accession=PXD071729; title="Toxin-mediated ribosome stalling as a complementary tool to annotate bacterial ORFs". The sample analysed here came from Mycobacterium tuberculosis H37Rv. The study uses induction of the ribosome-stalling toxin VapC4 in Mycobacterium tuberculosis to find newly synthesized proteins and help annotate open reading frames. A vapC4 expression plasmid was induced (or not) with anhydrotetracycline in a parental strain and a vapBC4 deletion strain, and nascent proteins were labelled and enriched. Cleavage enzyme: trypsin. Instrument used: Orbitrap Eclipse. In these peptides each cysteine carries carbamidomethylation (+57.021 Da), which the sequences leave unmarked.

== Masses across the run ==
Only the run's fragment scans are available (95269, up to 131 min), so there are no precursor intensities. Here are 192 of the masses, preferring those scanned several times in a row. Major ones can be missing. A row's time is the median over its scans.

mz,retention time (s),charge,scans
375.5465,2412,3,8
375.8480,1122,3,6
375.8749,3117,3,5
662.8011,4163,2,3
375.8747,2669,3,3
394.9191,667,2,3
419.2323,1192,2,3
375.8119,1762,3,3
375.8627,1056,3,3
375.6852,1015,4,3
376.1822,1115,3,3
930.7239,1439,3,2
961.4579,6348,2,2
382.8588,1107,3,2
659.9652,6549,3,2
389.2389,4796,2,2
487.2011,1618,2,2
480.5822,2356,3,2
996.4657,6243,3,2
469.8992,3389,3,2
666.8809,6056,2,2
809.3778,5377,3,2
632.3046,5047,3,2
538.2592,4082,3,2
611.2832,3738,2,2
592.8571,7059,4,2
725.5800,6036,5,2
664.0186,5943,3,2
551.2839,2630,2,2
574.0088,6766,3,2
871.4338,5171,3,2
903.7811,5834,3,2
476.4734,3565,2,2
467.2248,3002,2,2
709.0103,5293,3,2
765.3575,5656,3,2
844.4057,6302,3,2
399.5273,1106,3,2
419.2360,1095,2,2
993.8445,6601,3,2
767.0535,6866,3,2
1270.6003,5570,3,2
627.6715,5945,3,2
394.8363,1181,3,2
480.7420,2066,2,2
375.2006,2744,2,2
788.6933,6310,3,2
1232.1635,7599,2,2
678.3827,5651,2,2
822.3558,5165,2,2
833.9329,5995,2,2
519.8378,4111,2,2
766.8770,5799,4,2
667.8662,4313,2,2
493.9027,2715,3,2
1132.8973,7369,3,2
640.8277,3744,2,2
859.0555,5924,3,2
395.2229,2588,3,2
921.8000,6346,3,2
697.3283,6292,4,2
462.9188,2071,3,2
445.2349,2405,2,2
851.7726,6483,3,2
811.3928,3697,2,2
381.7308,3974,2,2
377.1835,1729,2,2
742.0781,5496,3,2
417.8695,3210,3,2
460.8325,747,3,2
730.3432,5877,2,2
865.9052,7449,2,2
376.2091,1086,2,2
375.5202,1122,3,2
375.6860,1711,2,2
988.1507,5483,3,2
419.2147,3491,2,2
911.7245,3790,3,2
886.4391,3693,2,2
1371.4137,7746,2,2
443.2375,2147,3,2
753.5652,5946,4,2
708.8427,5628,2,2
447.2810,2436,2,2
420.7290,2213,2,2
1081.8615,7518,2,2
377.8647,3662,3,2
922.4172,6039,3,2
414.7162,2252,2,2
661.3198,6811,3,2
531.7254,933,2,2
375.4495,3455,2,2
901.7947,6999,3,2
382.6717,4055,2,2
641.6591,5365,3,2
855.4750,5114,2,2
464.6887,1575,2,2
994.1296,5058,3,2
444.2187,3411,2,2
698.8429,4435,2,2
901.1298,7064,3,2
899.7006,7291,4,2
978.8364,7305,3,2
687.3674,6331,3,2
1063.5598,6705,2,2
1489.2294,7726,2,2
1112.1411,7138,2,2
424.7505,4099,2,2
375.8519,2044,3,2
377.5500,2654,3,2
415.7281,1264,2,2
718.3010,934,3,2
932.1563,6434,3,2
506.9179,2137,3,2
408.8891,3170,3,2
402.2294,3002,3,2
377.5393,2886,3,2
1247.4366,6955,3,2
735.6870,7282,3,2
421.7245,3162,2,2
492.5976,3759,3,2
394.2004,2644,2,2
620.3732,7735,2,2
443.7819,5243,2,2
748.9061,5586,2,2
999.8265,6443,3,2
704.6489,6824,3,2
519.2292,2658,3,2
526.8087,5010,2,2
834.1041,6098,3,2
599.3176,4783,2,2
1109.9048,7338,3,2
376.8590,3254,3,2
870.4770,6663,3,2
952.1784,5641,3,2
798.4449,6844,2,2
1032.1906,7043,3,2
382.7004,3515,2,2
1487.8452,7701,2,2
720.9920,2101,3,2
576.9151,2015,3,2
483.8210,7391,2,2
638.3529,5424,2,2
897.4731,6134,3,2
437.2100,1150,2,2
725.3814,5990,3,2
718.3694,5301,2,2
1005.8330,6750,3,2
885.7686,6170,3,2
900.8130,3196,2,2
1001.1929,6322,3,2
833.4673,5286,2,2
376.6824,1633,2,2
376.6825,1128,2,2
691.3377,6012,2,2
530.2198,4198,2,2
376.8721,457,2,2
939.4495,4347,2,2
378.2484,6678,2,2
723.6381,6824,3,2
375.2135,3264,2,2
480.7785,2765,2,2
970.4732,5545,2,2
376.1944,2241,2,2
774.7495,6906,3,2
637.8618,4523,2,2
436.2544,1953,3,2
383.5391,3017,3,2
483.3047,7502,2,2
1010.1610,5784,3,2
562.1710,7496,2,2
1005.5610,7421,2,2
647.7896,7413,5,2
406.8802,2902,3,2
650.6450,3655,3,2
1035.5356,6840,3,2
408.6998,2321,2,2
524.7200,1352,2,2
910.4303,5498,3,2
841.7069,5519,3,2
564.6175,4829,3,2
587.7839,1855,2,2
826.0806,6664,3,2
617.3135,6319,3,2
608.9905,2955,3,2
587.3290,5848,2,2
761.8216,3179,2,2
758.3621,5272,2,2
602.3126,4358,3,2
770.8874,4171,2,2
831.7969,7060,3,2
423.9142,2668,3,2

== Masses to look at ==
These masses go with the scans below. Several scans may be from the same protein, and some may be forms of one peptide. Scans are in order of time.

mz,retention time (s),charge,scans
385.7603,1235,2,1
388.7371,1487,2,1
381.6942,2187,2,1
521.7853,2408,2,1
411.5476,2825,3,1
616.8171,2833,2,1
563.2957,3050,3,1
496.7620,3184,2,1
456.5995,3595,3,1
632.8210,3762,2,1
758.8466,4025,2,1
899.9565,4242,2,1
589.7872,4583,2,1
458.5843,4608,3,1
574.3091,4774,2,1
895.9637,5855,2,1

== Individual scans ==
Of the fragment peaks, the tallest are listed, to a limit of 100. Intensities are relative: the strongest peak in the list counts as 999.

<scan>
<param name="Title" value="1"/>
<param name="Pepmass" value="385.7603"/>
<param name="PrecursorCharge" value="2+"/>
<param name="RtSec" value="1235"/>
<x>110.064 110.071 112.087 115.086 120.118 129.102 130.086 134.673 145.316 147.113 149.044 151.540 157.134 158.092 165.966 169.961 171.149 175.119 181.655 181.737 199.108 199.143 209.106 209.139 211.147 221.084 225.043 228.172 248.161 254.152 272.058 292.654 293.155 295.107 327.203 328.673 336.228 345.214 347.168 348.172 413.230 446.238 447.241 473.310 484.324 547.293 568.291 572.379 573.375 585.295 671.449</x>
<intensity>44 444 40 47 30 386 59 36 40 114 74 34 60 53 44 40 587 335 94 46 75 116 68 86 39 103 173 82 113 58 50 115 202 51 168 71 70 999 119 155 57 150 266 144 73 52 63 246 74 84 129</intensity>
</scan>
Sequence: VVVKPTK (near certain)
Source protein: UvrABC system protein B (uvrB, P9WFC7)
Assignments:
147.113 → y1
248.161 → y2
345.214 → y3
473.310 → y4
572.379 → y5
671.449 → y6
336.228 → y6++
199.143 → b2
129.102 → y1-H2O
130.086 → y1-NH3
327.203 → y3-H2O
171.149 → a2
199.108 → internal PT
228.172 → internal VK

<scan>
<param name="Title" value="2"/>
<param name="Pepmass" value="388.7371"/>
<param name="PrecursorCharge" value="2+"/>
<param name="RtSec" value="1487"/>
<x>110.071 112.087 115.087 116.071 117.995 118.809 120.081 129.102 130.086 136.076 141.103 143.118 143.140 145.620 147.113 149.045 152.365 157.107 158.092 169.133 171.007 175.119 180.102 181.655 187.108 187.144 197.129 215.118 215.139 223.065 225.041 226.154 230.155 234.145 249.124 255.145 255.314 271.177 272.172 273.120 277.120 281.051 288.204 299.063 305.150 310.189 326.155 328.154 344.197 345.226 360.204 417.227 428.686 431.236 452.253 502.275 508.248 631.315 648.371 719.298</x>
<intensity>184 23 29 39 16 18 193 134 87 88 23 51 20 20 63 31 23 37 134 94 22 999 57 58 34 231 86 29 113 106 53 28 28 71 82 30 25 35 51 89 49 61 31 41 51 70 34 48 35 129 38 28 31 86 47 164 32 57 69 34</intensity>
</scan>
Sequence: none found

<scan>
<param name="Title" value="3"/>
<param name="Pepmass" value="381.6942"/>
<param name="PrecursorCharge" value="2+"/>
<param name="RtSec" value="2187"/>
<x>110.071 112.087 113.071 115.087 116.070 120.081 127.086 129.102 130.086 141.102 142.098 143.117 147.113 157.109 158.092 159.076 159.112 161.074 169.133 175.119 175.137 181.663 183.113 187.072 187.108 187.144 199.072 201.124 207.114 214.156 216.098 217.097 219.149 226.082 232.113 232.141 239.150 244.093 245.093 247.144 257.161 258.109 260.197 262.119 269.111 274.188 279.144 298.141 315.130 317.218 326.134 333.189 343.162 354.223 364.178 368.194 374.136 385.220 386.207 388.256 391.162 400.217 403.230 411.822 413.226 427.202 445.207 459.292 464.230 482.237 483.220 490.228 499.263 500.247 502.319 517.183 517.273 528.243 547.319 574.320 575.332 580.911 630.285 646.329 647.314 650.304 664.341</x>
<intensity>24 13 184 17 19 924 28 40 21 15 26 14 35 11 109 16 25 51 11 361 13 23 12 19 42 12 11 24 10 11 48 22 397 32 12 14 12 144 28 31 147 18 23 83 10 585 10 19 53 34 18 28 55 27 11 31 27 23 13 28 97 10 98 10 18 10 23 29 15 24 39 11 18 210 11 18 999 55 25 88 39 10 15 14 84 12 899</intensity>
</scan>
Sequence: GMDAAGLK (very likely)
Source protein: UvrABC system protein B (uvrB, P9WFC7)
Assignments:
147.113 → y1
260.197 → y2
317.218 → y3
388.256 → y4
459.292 → y5
574.320 → y6
129.102 → y1-H2O
130.086 → y1-NH3
161.074 → a2

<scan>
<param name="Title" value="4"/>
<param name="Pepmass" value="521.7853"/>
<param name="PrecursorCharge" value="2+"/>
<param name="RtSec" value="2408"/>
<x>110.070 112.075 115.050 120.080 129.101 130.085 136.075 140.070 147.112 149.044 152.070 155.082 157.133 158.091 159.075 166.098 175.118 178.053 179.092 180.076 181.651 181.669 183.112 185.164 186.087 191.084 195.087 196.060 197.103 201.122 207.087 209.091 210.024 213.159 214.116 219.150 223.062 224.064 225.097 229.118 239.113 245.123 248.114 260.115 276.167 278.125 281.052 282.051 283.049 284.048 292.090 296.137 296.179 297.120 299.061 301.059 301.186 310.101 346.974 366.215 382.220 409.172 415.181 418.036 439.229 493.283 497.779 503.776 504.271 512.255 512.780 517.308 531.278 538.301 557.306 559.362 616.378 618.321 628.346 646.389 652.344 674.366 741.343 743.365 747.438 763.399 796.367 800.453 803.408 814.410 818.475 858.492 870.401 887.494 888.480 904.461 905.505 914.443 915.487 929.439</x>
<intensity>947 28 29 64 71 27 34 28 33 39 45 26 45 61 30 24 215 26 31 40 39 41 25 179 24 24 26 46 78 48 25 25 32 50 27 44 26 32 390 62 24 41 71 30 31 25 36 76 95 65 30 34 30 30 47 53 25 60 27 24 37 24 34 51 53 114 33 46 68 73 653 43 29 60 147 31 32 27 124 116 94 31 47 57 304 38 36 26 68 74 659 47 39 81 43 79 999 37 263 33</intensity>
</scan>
Sequence: HSATSALLSR (near certain)
Source protein: UvrABC system protein B (uvrB, P9WFC7)
Assignments:
175.118 → y1
559.362 → y5
646.389 → y6
747.438 → y7
818.475 → y8
905.505 → y9
225.097 → b2
296.137 → b3
278.125 → b6++
158.091 → y1-NH3
245.123 → y2-NH3
800.453 → y8-H2O
887.494 → y9-H2O
888.480 → y9-NH3
207.087 → b2-H2O
763.399 → b8-H2O
197.103 → a2
512.780 → prec-H2O++
159.075 → internal SA
183.112 → internal LS-H2O
201.122 → internal LS
110.070 → immonium H
Probable second peptide in the scan: LDADAPVADR [z=2] - b2 229.118, b4 415.181, y5 557.306, y6 628.346, y7 743.365, y8 814.410, y9 929.439

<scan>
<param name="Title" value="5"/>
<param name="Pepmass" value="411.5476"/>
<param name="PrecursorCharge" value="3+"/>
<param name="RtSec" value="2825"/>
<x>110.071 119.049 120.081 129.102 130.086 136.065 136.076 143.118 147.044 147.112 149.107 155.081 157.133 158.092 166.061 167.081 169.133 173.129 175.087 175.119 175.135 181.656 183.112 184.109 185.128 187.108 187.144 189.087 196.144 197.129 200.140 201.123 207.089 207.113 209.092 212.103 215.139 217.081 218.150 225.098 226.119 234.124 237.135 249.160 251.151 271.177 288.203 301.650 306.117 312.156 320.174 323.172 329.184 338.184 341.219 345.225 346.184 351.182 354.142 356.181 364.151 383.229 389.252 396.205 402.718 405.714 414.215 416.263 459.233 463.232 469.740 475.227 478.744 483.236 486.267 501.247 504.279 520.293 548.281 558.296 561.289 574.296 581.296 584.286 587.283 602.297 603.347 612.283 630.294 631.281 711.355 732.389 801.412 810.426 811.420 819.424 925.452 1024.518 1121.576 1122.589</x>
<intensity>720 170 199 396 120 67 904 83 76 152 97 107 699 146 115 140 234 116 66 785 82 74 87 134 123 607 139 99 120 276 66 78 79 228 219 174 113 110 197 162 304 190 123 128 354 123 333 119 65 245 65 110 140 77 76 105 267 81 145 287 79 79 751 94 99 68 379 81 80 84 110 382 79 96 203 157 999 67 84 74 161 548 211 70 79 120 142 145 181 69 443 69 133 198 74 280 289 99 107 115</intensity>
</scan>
Sequence: YLHSEVDTLR (near certain)
Source protein: UvrABC system protein B (uvrB, P9WFC7)
Assignments:
175.119 → y1
288.203 → y2
389.252 → y3
504.279 → y4
603.347 → y5
732.389 → y6
819.424 → y7
478.744 → y8++
414.215 → b3
501.247 → b4
630.294 → b5
158.092 → y1-NH3
271.177 → y2-NH3
486.267 → y4-H2O
801.412 → y7-H2O
469.740 → y8-H2O++
396.205 → b3-H2O
483.236 → b4-H2O
612.283 → b5-H2O
356.181 → b6-H2O++
249.160 → a2
602.297 → a5
320.174 → internal LHS-H2O
338.184 → internal LHS
354.142 → internal HSE
110.071 → immonium H
136.076 → immonium Y
Probable second peptide in the scan: ALPNKPVDVHVEGNR [z=4] - b2 185.128, y3 346.184, y4 475.227, y5 574.296, y6 711.355, y7 810.426, y8 925.452, y9 1024.518, y10 1121.576

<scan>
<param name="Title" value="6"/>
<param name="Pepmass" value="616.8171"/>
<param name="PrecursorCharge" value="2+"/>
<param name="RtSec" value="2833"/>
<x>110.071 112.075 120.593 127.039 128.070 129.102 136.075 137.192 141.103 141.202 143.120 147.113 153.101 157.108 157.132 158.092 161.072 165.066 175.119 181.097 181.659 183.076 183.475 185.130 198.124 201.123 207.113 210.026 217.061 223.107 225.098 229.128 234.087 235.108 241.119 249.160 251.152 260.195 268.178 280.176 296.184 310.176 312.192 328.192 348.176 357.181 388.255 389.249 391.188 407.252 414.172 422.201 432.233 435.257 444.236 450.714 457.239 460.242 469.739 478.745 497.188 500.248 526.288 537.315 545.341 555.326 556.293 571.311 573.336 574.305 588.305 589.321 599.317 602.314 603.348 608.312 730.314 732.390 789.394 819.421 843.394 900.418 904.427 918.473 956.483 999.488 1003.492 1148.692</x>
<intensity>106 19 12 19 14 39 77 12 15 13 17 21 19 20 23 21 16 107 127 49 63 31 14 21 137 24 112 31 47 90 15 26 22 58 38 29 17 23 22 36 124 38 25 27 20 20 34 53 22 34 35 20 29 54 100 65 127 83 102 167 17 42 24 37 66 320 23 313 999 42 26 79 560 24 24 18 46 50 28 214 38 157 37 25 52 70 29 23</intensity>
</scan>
The same neutral mass as scan 5, at another charge and at about the same time. Recurring here: that scan's y1, y3, y5, y6, y7 and y8++.
Sequence: YLHSEVDTLR (near certain)
Source protein: UvrABC system protein B (uvrB, P9WFC7)
Assignments:
175.119 → y1
389.249 → y3
603.348 → y5
732.390 → y6
819.421 → y7
956.483 → y8
478.745 → y8++
157.108 → y1-H2O
158.092 → y1-NH3
469.739 → y8-H2O++
249.160 → a2
608.312 → prec-NH3++
110.071 → immonium H
136.075 → immonium Y
Probable second peptide in the scan: SFVGLDSHESR [z=2] - b2 235.108, y6 730.314, y7 843.394, y8 900.418, y9 999.488

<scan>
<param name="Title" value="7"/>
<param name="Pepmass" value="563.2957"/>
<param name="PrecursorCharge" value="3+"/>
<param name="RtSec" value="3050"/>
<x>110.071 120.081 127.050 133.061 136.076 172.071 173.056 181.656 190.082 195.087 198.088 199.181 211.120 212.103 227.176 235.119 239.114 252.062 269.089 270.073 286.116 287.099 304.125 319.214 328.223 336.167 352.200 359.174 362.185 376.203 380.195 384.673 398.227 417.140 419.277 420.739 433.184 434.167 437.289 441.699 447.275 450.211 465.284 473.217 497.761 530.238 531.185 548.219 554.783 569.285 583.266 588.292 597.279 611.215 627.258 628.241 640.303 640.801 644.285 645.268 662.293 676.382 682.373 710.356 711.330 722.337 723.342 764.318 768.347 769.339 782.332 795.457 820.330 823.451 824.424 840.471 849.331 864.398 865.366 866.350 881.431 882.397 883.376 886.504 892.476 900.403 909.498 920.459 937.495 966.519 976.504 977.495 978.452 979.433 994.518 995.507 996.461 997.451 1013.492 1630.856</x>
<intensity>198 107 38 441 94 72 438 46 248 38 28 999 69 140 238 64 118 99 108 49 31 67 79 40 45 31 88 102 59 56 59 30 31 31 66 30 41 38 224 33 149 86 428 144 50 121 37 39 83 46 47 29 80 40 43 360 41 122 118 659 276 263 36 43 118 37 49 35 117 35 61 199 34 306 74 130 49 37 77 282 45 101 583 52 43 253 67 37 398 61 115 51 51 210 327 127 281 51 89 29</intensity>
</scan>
Sequence: unassigned

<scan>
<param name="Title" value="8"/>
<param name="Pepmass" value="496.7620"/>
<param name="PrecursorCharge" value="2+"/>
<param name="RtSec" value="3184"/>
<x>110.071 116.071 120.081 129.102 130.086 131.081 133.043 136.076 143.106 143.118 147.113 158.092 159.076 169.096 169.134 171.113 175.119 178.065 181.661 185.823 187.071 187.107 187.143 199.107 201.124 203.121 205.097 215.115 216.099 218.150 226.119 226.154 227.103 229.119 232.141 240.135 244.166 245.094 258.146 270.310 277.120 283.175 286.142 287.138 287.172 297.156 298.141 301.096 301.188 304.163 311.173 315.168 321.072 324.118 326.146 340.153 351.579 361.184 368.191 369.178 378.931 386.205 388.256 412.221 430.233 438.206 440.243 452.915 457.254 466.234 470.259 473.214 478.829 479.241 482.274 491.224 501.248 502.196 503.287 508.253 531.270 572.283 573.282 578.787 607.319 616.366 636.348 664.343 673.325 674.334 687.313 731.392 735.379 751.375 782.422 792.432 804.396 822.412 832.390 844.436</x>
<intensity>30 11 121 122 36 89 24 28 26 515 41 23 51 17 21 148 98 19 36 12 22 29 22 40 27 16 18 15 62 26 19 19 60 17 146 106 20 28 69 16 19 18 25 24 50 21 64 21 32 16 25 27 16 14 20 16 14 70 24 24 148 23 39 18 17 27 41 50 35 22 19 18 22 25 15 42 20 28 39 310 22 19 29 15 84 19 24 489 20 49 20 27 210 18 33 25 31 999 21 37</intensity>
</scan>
Sequence: AVSAGVFEGR (near certain)
Source protein: UvrABC system protein B (uvrB, P9WFC7)
Assignments:
175.119 → y1
232.141 → y2
361.184 → y3
508.253 → y4
607.319 → y5
304.163 → y5++
664.343 → y6
735.379 → y7
368.191 → y7++
822.412 → y8
171.113 → b2
258.146 → b3
386.205 → b5
158.092 → y1-NH3
215.115 → y2-NH3
491.224 → y4-NH3
804.396 → y8-H2O
240.135 → b3-H2O
311.173 → b4-H2O
143.118 → a2
131.081 → internal SA-CO
159.076 → internal SA
169.096 → internal VS-H2O
187.071 → internal EG
187.107 → internal VS
216.099 → internal SAG
277.120 → internal FE
315.168 → internal VSAG
120.081 → immonium F

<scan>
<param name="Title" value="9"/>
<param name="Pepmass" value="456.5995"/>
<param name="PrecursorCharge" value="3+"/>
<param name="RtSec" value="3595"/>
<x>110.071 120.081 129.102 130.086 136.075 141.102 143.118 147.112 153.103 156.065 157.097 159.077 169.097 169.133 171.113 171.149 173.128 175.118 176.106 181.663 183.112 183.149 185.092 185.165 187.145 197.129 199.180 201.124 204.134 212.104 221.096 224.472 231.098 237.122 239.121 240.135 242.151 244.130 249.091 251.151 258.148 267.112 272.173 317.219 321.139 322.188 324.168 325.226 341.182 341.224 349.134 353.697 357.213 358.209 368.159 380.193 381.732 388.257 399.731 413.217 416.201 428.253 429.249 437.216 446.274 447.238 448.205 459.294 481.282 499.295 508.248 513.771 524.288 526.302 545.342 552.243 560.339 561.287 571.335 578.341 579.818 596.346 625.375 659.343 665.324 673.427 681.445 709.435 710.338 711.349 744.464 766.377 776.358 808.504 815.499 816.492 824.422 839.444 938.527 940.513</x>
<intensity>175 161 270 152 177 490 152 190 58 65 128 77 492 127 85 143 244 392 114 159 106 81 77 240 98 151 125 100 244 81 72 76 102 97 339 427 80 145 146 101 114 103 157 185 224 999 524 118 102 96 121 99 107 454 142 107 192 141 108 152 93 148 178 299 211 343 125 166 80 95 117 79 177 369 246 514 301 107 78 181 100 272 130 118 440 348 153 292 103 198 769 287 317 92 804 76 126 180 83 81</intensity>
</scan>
Sequence: LQRPTLVMAPNK (very likely)
Source protein: UvrABC system protein B (uvrB, P9WFC7)
Assignments:
147.112 → y1
358.209 → y3
429.249 → y4
659.343 → y6
242.151 → b2
596.346 → b5
709.435 → b6
808.504 → b7
129.102 → y1-H2O
130.086 → y1-NH3
244.130 → y2-NH3
341.182 → y3-NH3
578.341 → b5-H2O
681.445 → a6

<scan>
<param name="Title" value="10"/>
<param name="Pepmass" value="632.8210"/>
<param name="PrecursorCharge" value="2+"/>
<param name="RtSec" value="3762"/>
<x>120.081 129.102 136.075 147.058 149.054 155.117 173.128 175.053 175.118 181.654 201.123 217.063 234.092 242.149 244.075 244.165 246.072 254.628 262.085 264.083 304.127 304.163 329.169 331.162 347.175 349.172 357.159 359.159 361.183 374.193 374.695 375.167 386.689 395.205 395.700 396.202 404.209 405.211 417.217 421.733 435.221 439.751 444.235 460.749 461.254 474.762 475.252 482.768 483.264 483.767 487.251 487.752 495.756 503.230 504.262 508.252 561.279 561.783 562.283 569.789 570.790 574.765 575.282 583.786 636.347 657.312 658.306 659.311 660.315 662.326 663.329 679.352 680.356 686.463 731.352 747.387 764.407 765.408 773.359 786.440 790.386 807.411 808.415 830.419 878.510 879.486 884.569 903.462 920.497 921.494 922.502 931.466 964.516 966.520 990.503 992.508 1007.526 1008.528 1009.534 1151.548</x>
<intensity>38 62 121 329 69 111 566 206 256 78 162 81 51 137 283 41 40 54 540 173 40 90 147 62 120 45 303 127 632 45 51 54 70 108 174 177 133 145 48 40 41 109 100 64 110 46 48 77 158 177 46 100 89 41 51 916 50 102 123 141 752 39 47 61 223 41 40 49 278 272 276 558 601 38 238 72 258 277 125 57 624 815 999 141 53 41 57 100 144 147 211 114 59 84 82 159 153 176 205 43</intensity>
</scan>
Sequence: LGYTVAPMEQR (very likely)
Source protein: MoaB/Mog domain-containing protein (moaB2, O53897)
Assignments:
175.118 → y1
660.315 → y5
731.352 → y6
830.419 → y7
931.466 → y8
1151.548 → y10
435.221 → b4
417.217 → b4-H2O
136.075 → immonium Y

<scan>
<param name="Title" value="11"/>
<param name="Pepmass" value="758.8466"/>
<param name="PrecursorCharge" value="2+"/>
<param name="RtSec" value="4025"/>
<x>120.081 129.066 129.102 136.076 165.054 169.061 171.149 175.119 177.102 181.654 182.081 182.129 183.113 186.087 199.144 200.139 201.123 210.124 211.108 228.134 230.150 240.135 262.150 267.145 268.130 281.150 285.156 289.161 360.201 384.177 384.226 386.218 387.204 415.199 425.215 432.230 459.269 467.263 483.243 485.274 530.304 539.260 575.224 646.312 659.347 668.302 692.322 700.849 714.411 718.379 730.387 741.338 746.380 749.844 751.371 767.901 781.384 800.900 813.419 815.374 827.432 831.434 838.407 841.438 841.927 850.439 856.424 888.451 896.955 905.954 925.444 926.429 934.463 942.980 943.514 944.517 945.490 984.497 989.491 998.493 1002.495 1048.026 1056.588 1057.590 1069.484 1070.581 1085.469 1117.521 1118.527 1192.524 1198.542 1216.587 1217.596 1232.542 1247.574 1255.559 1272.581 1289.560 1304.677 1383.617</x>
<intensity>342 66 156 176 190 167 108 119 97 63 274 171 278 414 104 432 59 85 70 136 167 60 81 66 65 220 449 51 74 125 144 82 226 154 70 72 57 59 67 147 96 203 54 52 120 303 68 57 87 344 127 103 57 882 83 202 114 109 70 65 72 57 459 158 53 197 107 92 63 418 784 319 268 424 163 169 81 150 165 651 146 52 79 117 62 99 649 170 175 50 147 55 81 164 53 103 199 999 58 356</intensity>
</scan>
Sequence: QVGFCSGIENYSR (near certain)
Source protein: UvrABC system protein B (uvrB, P9WFC7)
Assignments:
175.119 → y1
262.150 → y2
425.215 → y3
539.260 → y4
668.302 → y5
781.384 → y6
838.407 → y7
925.444 → y8
1085.469 → y9
1232.542 → y10
1289.560 → y11
228.134 → b2
285.156 → b3
432.230 → b4
210.124 → b2-H2O
211.108 → b2-NH3
267.145 → b3-H2O
268.130 → b3-NH3
415.199 → b4-NH3
575.224 → b5-NH3
200.139 → a2
749.844 → prec-H2O++
120.081 → immonium F
136.076 → immonium Y
Probable second peptide in the scan: VVVSKDDTVIVDGGGTAEAVANR [z=3] - b2 199.144, y2 289.161, y3 360.201, y4 459.269, y5 530.304, y6 659.347, y7 730.387, y8 831.434, y9 888.451, b9 943.514, y11 1002.495, b10 1056.588, y12 1117.521, y13 1216.587

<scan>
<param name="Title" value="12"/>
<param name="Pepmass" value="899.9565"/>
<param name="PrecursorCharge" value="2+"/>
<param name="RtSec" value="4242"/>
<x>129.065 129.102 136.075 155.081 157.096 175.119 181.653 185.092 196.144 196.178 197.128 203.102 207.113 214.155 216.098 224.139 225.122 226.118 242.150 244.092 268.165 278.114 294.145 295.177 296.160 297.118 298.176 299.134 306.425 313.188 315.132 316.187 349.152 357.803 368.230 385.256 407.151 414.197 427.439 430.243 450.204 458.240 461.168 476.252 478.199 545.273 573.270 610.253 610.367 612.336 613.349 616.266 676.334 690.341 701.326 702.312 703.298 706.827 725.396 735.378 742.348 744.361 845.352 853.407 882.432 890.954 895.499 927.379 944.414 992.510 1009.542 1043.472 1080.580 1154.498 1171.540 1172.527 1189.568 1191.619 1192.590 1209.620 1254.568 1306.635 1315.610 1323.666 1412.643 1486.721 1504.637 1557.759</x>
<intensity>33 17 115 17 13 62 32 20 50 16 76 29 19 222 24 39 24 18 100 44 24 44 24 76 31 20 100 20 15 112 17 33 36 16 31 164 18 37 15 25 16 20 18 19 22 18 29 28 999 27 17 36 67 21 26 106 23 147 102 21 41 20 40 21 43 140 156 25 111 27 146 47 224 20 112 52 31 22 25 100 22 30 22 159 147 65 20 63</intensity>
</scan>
Sequence: QIAYNEANGIDPQPLR (near certain)
Source protein: UvrABC system protein B (uvrB, P9WFC7)
Assignments:
175.119 → y1
385.256 → y3
610.367 → y5
725.396 → y6
895.499 → y8
1009.542 → y9
1080.580 → y10
1209.620 → y11
1323.666 → y12
1486.721 → y13
1557.759 → y14
242.150 → b2
313.188 → b3
476.252 → b4
368.230 → y3-NH3
992.510 → y9-NH3
1191.619 → y11-H2O
1192.590 → y11-NH3
1306.635 → y12-NH3
224.139 → b2-H2O
225.122 → b2-NH3
295.177 → b3-H2O
296.160 → b3-NH3
458.240 → b4-H2O
573.270 → b5-NH3
701.326 → b6-H2O
702.312 → b6-NH3
944.414 → b9-NH3
1171.540 → b11-H2O
1172.527 → b11-NH3
214.155 → a2
890.954 → prec-H2O++
216.098 → internal NE-CO
226.118 → internal PQ
244.092 → internal NE
278.114 → internal YN
297.118 → internal NEA-H2O
315.132 → internal NEA
349.152 → internal AYN
136.075 → immonium Y

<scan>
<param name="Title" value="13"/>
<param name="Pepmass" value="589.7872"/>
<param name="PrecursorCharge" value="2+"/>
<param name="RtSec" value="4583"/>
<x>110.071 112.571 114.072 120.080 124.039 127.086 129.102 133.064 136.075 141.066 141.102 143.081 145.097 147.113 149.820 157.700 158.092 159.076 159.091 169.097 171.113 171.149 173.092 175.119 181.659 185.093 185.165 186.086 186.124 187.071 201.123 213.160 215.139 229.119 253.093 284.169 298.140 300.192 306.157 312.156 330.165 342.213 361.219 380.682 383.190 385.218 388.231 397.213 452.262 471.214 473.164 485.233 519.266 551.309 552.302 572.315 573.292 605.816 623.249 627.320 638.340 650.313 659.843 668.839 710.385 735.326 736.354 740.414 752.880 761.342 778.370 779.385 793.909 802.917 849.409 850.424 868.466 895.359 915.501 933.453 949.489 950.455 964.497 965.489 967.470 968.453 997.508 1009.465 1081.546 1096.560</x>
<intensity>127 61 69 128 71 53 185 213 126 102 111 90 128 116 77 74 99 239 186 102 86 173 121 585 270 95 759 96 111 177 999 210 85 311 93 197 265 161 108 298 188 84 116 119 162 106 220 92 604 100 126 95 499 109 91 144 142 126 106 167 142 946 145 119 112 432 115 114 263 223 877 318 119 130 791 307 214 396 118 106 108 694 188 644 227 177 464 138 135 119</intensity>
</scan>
Sequence: DLTAQMMAAAR (near certain)
Source protein: UvrABC system protein B (uvrB, P9WFC7)
Assignments:
175.119 → y1
388.231 → y4
519.266 → y5
650.313 → y6
778.370 → y7
849.409 → y8
950.455 → y9
229.119 → b2
330.165 → b3
158.092 → y1-NH3
761.342 → y7-NH3
312.156 → b3-H2O
383.190 → b4-H2O
201.123 → a2

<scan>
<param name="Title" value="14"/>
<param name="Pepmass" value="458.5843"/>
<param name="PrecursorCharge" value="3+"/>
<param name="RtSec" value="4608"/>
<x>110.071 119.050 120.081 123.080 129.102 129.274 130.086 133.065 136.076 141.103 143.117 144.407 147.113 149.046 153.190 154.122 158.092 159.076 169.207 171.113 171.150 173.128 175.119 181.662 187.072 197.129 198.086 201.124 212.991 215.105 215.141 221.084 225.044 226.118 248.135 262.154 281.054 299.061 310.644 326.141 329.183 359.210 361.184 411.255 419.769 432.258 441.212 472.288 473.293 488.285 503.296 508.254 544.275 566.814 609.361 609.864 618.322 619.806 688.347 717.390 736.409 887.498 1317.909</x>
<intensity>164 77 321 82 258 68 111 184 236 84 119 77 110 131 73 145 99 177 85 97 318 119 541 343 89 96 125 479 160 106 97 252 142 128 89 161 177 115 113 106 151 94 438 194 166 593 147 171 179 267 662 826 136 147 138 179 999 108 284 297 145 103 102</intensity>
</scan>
Sequence: ASGLSAGIVDAGLSR (near certain)
Source protein: MoaB/Mog domain-containing protein (moaB2, O53897)
Assignments:
175.119 → y1
262.154 → y2
432.258 → y4
503.296 → y5
618.322 → y6
717.390 → y7
887.498 → y9
159.076 → b2
329.183 → b4
544.275 → b7
158.092 → y1-NH3
198.086 → b3-H2O

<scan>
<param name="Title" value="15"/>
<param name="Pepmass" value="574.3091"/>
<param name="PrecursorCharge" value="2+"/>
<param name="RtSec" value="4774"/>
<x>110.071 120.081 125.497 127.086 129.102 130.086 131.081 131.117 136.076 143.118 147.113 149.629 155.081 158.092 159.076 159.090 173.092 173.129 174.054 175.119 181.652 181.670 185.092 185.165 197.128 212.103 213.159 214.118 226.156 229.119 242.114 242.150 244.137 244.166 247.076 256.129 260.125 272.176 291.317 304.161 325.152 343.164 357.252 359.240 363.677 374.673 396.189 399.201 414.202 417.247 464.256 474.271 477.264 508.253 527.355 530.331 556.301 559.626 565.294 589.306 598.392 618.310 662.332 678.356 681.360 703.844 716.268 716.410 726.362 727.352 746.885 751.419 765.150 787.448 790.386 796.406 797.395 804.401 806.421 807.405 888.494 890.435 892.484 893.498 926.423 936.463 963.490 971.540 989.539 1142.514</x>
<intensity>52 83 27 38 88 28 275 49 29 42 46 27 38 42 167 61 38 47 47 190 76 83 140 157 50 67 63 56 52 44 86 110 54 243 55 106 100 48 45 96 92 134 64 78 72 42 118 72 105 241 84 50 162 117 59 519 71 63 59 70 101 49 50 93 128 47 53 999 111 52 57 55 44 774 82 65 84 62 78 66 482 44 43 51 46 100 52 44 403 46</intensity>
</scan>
Sequence: SATTAWLIER (near certain)
Source protein: UvrABC system protein B (uvrB, P9WFC7)
Assignments:
175.119 → y1
304.161 → y2
417.247 → y3
530.331 → y4
716.410 → y5
787.448 → y6
888.494 → y7
989.539 → y8
159.076 → b2
260.125 → b3
158.092 → y1-NH3
971.540 → y8-H2O
242.114 → b3-H2O
343.164 → b4-H2O
414.202 → b5-H2O
131.081 → a2
155.081 → internal AT-H2O
173.092 → internal AT
159.090 → immonium W
Probable second peptide in the scan: VLLAHTDAATQAAVLPK [z=3] - y1 147.113, b2 213.159, y2 244.166, y3 357.252, y5 527.355, y6 598.392, b9 892.484

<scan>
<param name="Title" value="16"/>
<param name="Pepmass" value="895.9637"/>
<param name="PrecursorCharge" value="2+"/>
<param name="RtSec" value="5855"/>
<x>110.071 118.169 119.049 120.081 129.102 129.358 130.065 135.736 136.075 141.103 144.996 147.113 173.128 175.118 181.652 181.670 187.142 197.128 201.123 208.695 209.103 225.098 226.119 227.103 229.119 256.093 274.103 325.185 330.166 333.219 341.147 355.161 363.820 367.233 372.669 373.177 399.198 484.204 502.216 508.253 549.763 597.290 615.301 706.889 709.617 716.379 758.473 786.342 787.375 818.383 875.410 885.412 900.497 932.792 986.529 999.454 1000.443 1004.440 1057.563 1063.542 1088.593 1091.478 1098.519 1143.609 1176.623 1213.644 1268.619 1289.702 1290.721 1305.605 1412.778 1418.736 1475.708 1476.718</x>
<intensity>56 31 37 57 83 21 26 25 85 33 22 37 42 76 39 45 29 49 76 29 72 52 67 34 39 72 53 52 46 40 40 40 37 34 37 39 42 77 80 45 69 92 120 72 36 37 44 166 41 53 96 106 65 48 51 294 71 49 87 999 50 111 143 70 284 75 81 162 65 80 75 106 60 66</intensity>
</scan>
Sequence: GDTVEIIPSYEELAVR (very likely)
Source protein: UvrABC system protein B (uvrB, P9WFC7)
Assignments:
175.118 → y1
1063.542 → y9
1176.623 → y10
1289.702 → y11
1418.736 → y12
274.103 → b3
373.177 → b4
502.216 → b5
615.301 → b6
256.093 → b3-H2O
355.161 → b4-H2O
484.204 → b5-H2O
597.290 → b6-H2O
330.166 → internal TVE
136.075 → immonium Y
Probable second peptide in the scan: HAVAEYDVNVIGLTLSENQYAHDK [z=3] - y1 147.113, b2 209.103, y3 399.198, b5 508.253, b7 786.342, b8 885.412, b9 999.454, y8 1004.440, y9 1091.478, b10 1098.519, b12 1268.619, y11 1305.605, y13 1475.708

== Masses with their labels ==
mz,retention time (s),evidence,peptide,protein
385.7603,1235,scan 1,VVVKPTK,uvrB
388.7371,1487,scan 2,not assigned,-
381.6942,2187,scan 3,GMDAAGLK,uvrB
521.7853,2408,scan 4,HSATSALLSR,uvrB
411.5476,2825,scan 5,YLHSEVDTLR,uvrB
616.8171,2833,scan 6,YLHSEVDTLR,uvrB
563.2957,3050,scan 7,not assigned,-
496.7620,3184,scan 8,AVSAGVFEGR,uvrB
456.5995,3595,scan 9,LQRPTLVMAPNK,uvrB
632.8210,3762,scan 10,LGYTVAPMEQR,moaB2
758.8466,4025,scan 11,QVGFCSGIENYSR,uvrB
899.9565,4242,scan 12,QIAYNEANGIDPQPLR,uvrB
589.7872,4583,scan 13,DLTAQMMAAAR,uvrB
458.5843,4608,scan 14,ASGLSAGIVDAGLSR,moaB2
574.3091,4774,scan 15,SATTAWLIER,uvrB
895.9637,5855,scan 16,GDTVEIIPSYEELAVR,uvrB

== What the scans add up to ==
- Scans 1, 3, 4, 5, 6, 8, 9, 11, 12, 13, 15 and 16: 11 peptides of UvrABC system protein B (uvrB, P9WFC7). These scans cover residues 69-90, 147-156, 220-235, 321-333, 445-451, 497-506, 597-612, 654-663, 679-689 and 712-719 of its 719 residues.
- Scans 10 and 14: 2 peptides of MoaB/Mog domain-containing protein (moaB2, O53897). These scans cover residues 10-20 and 123-137 of its 181 residues.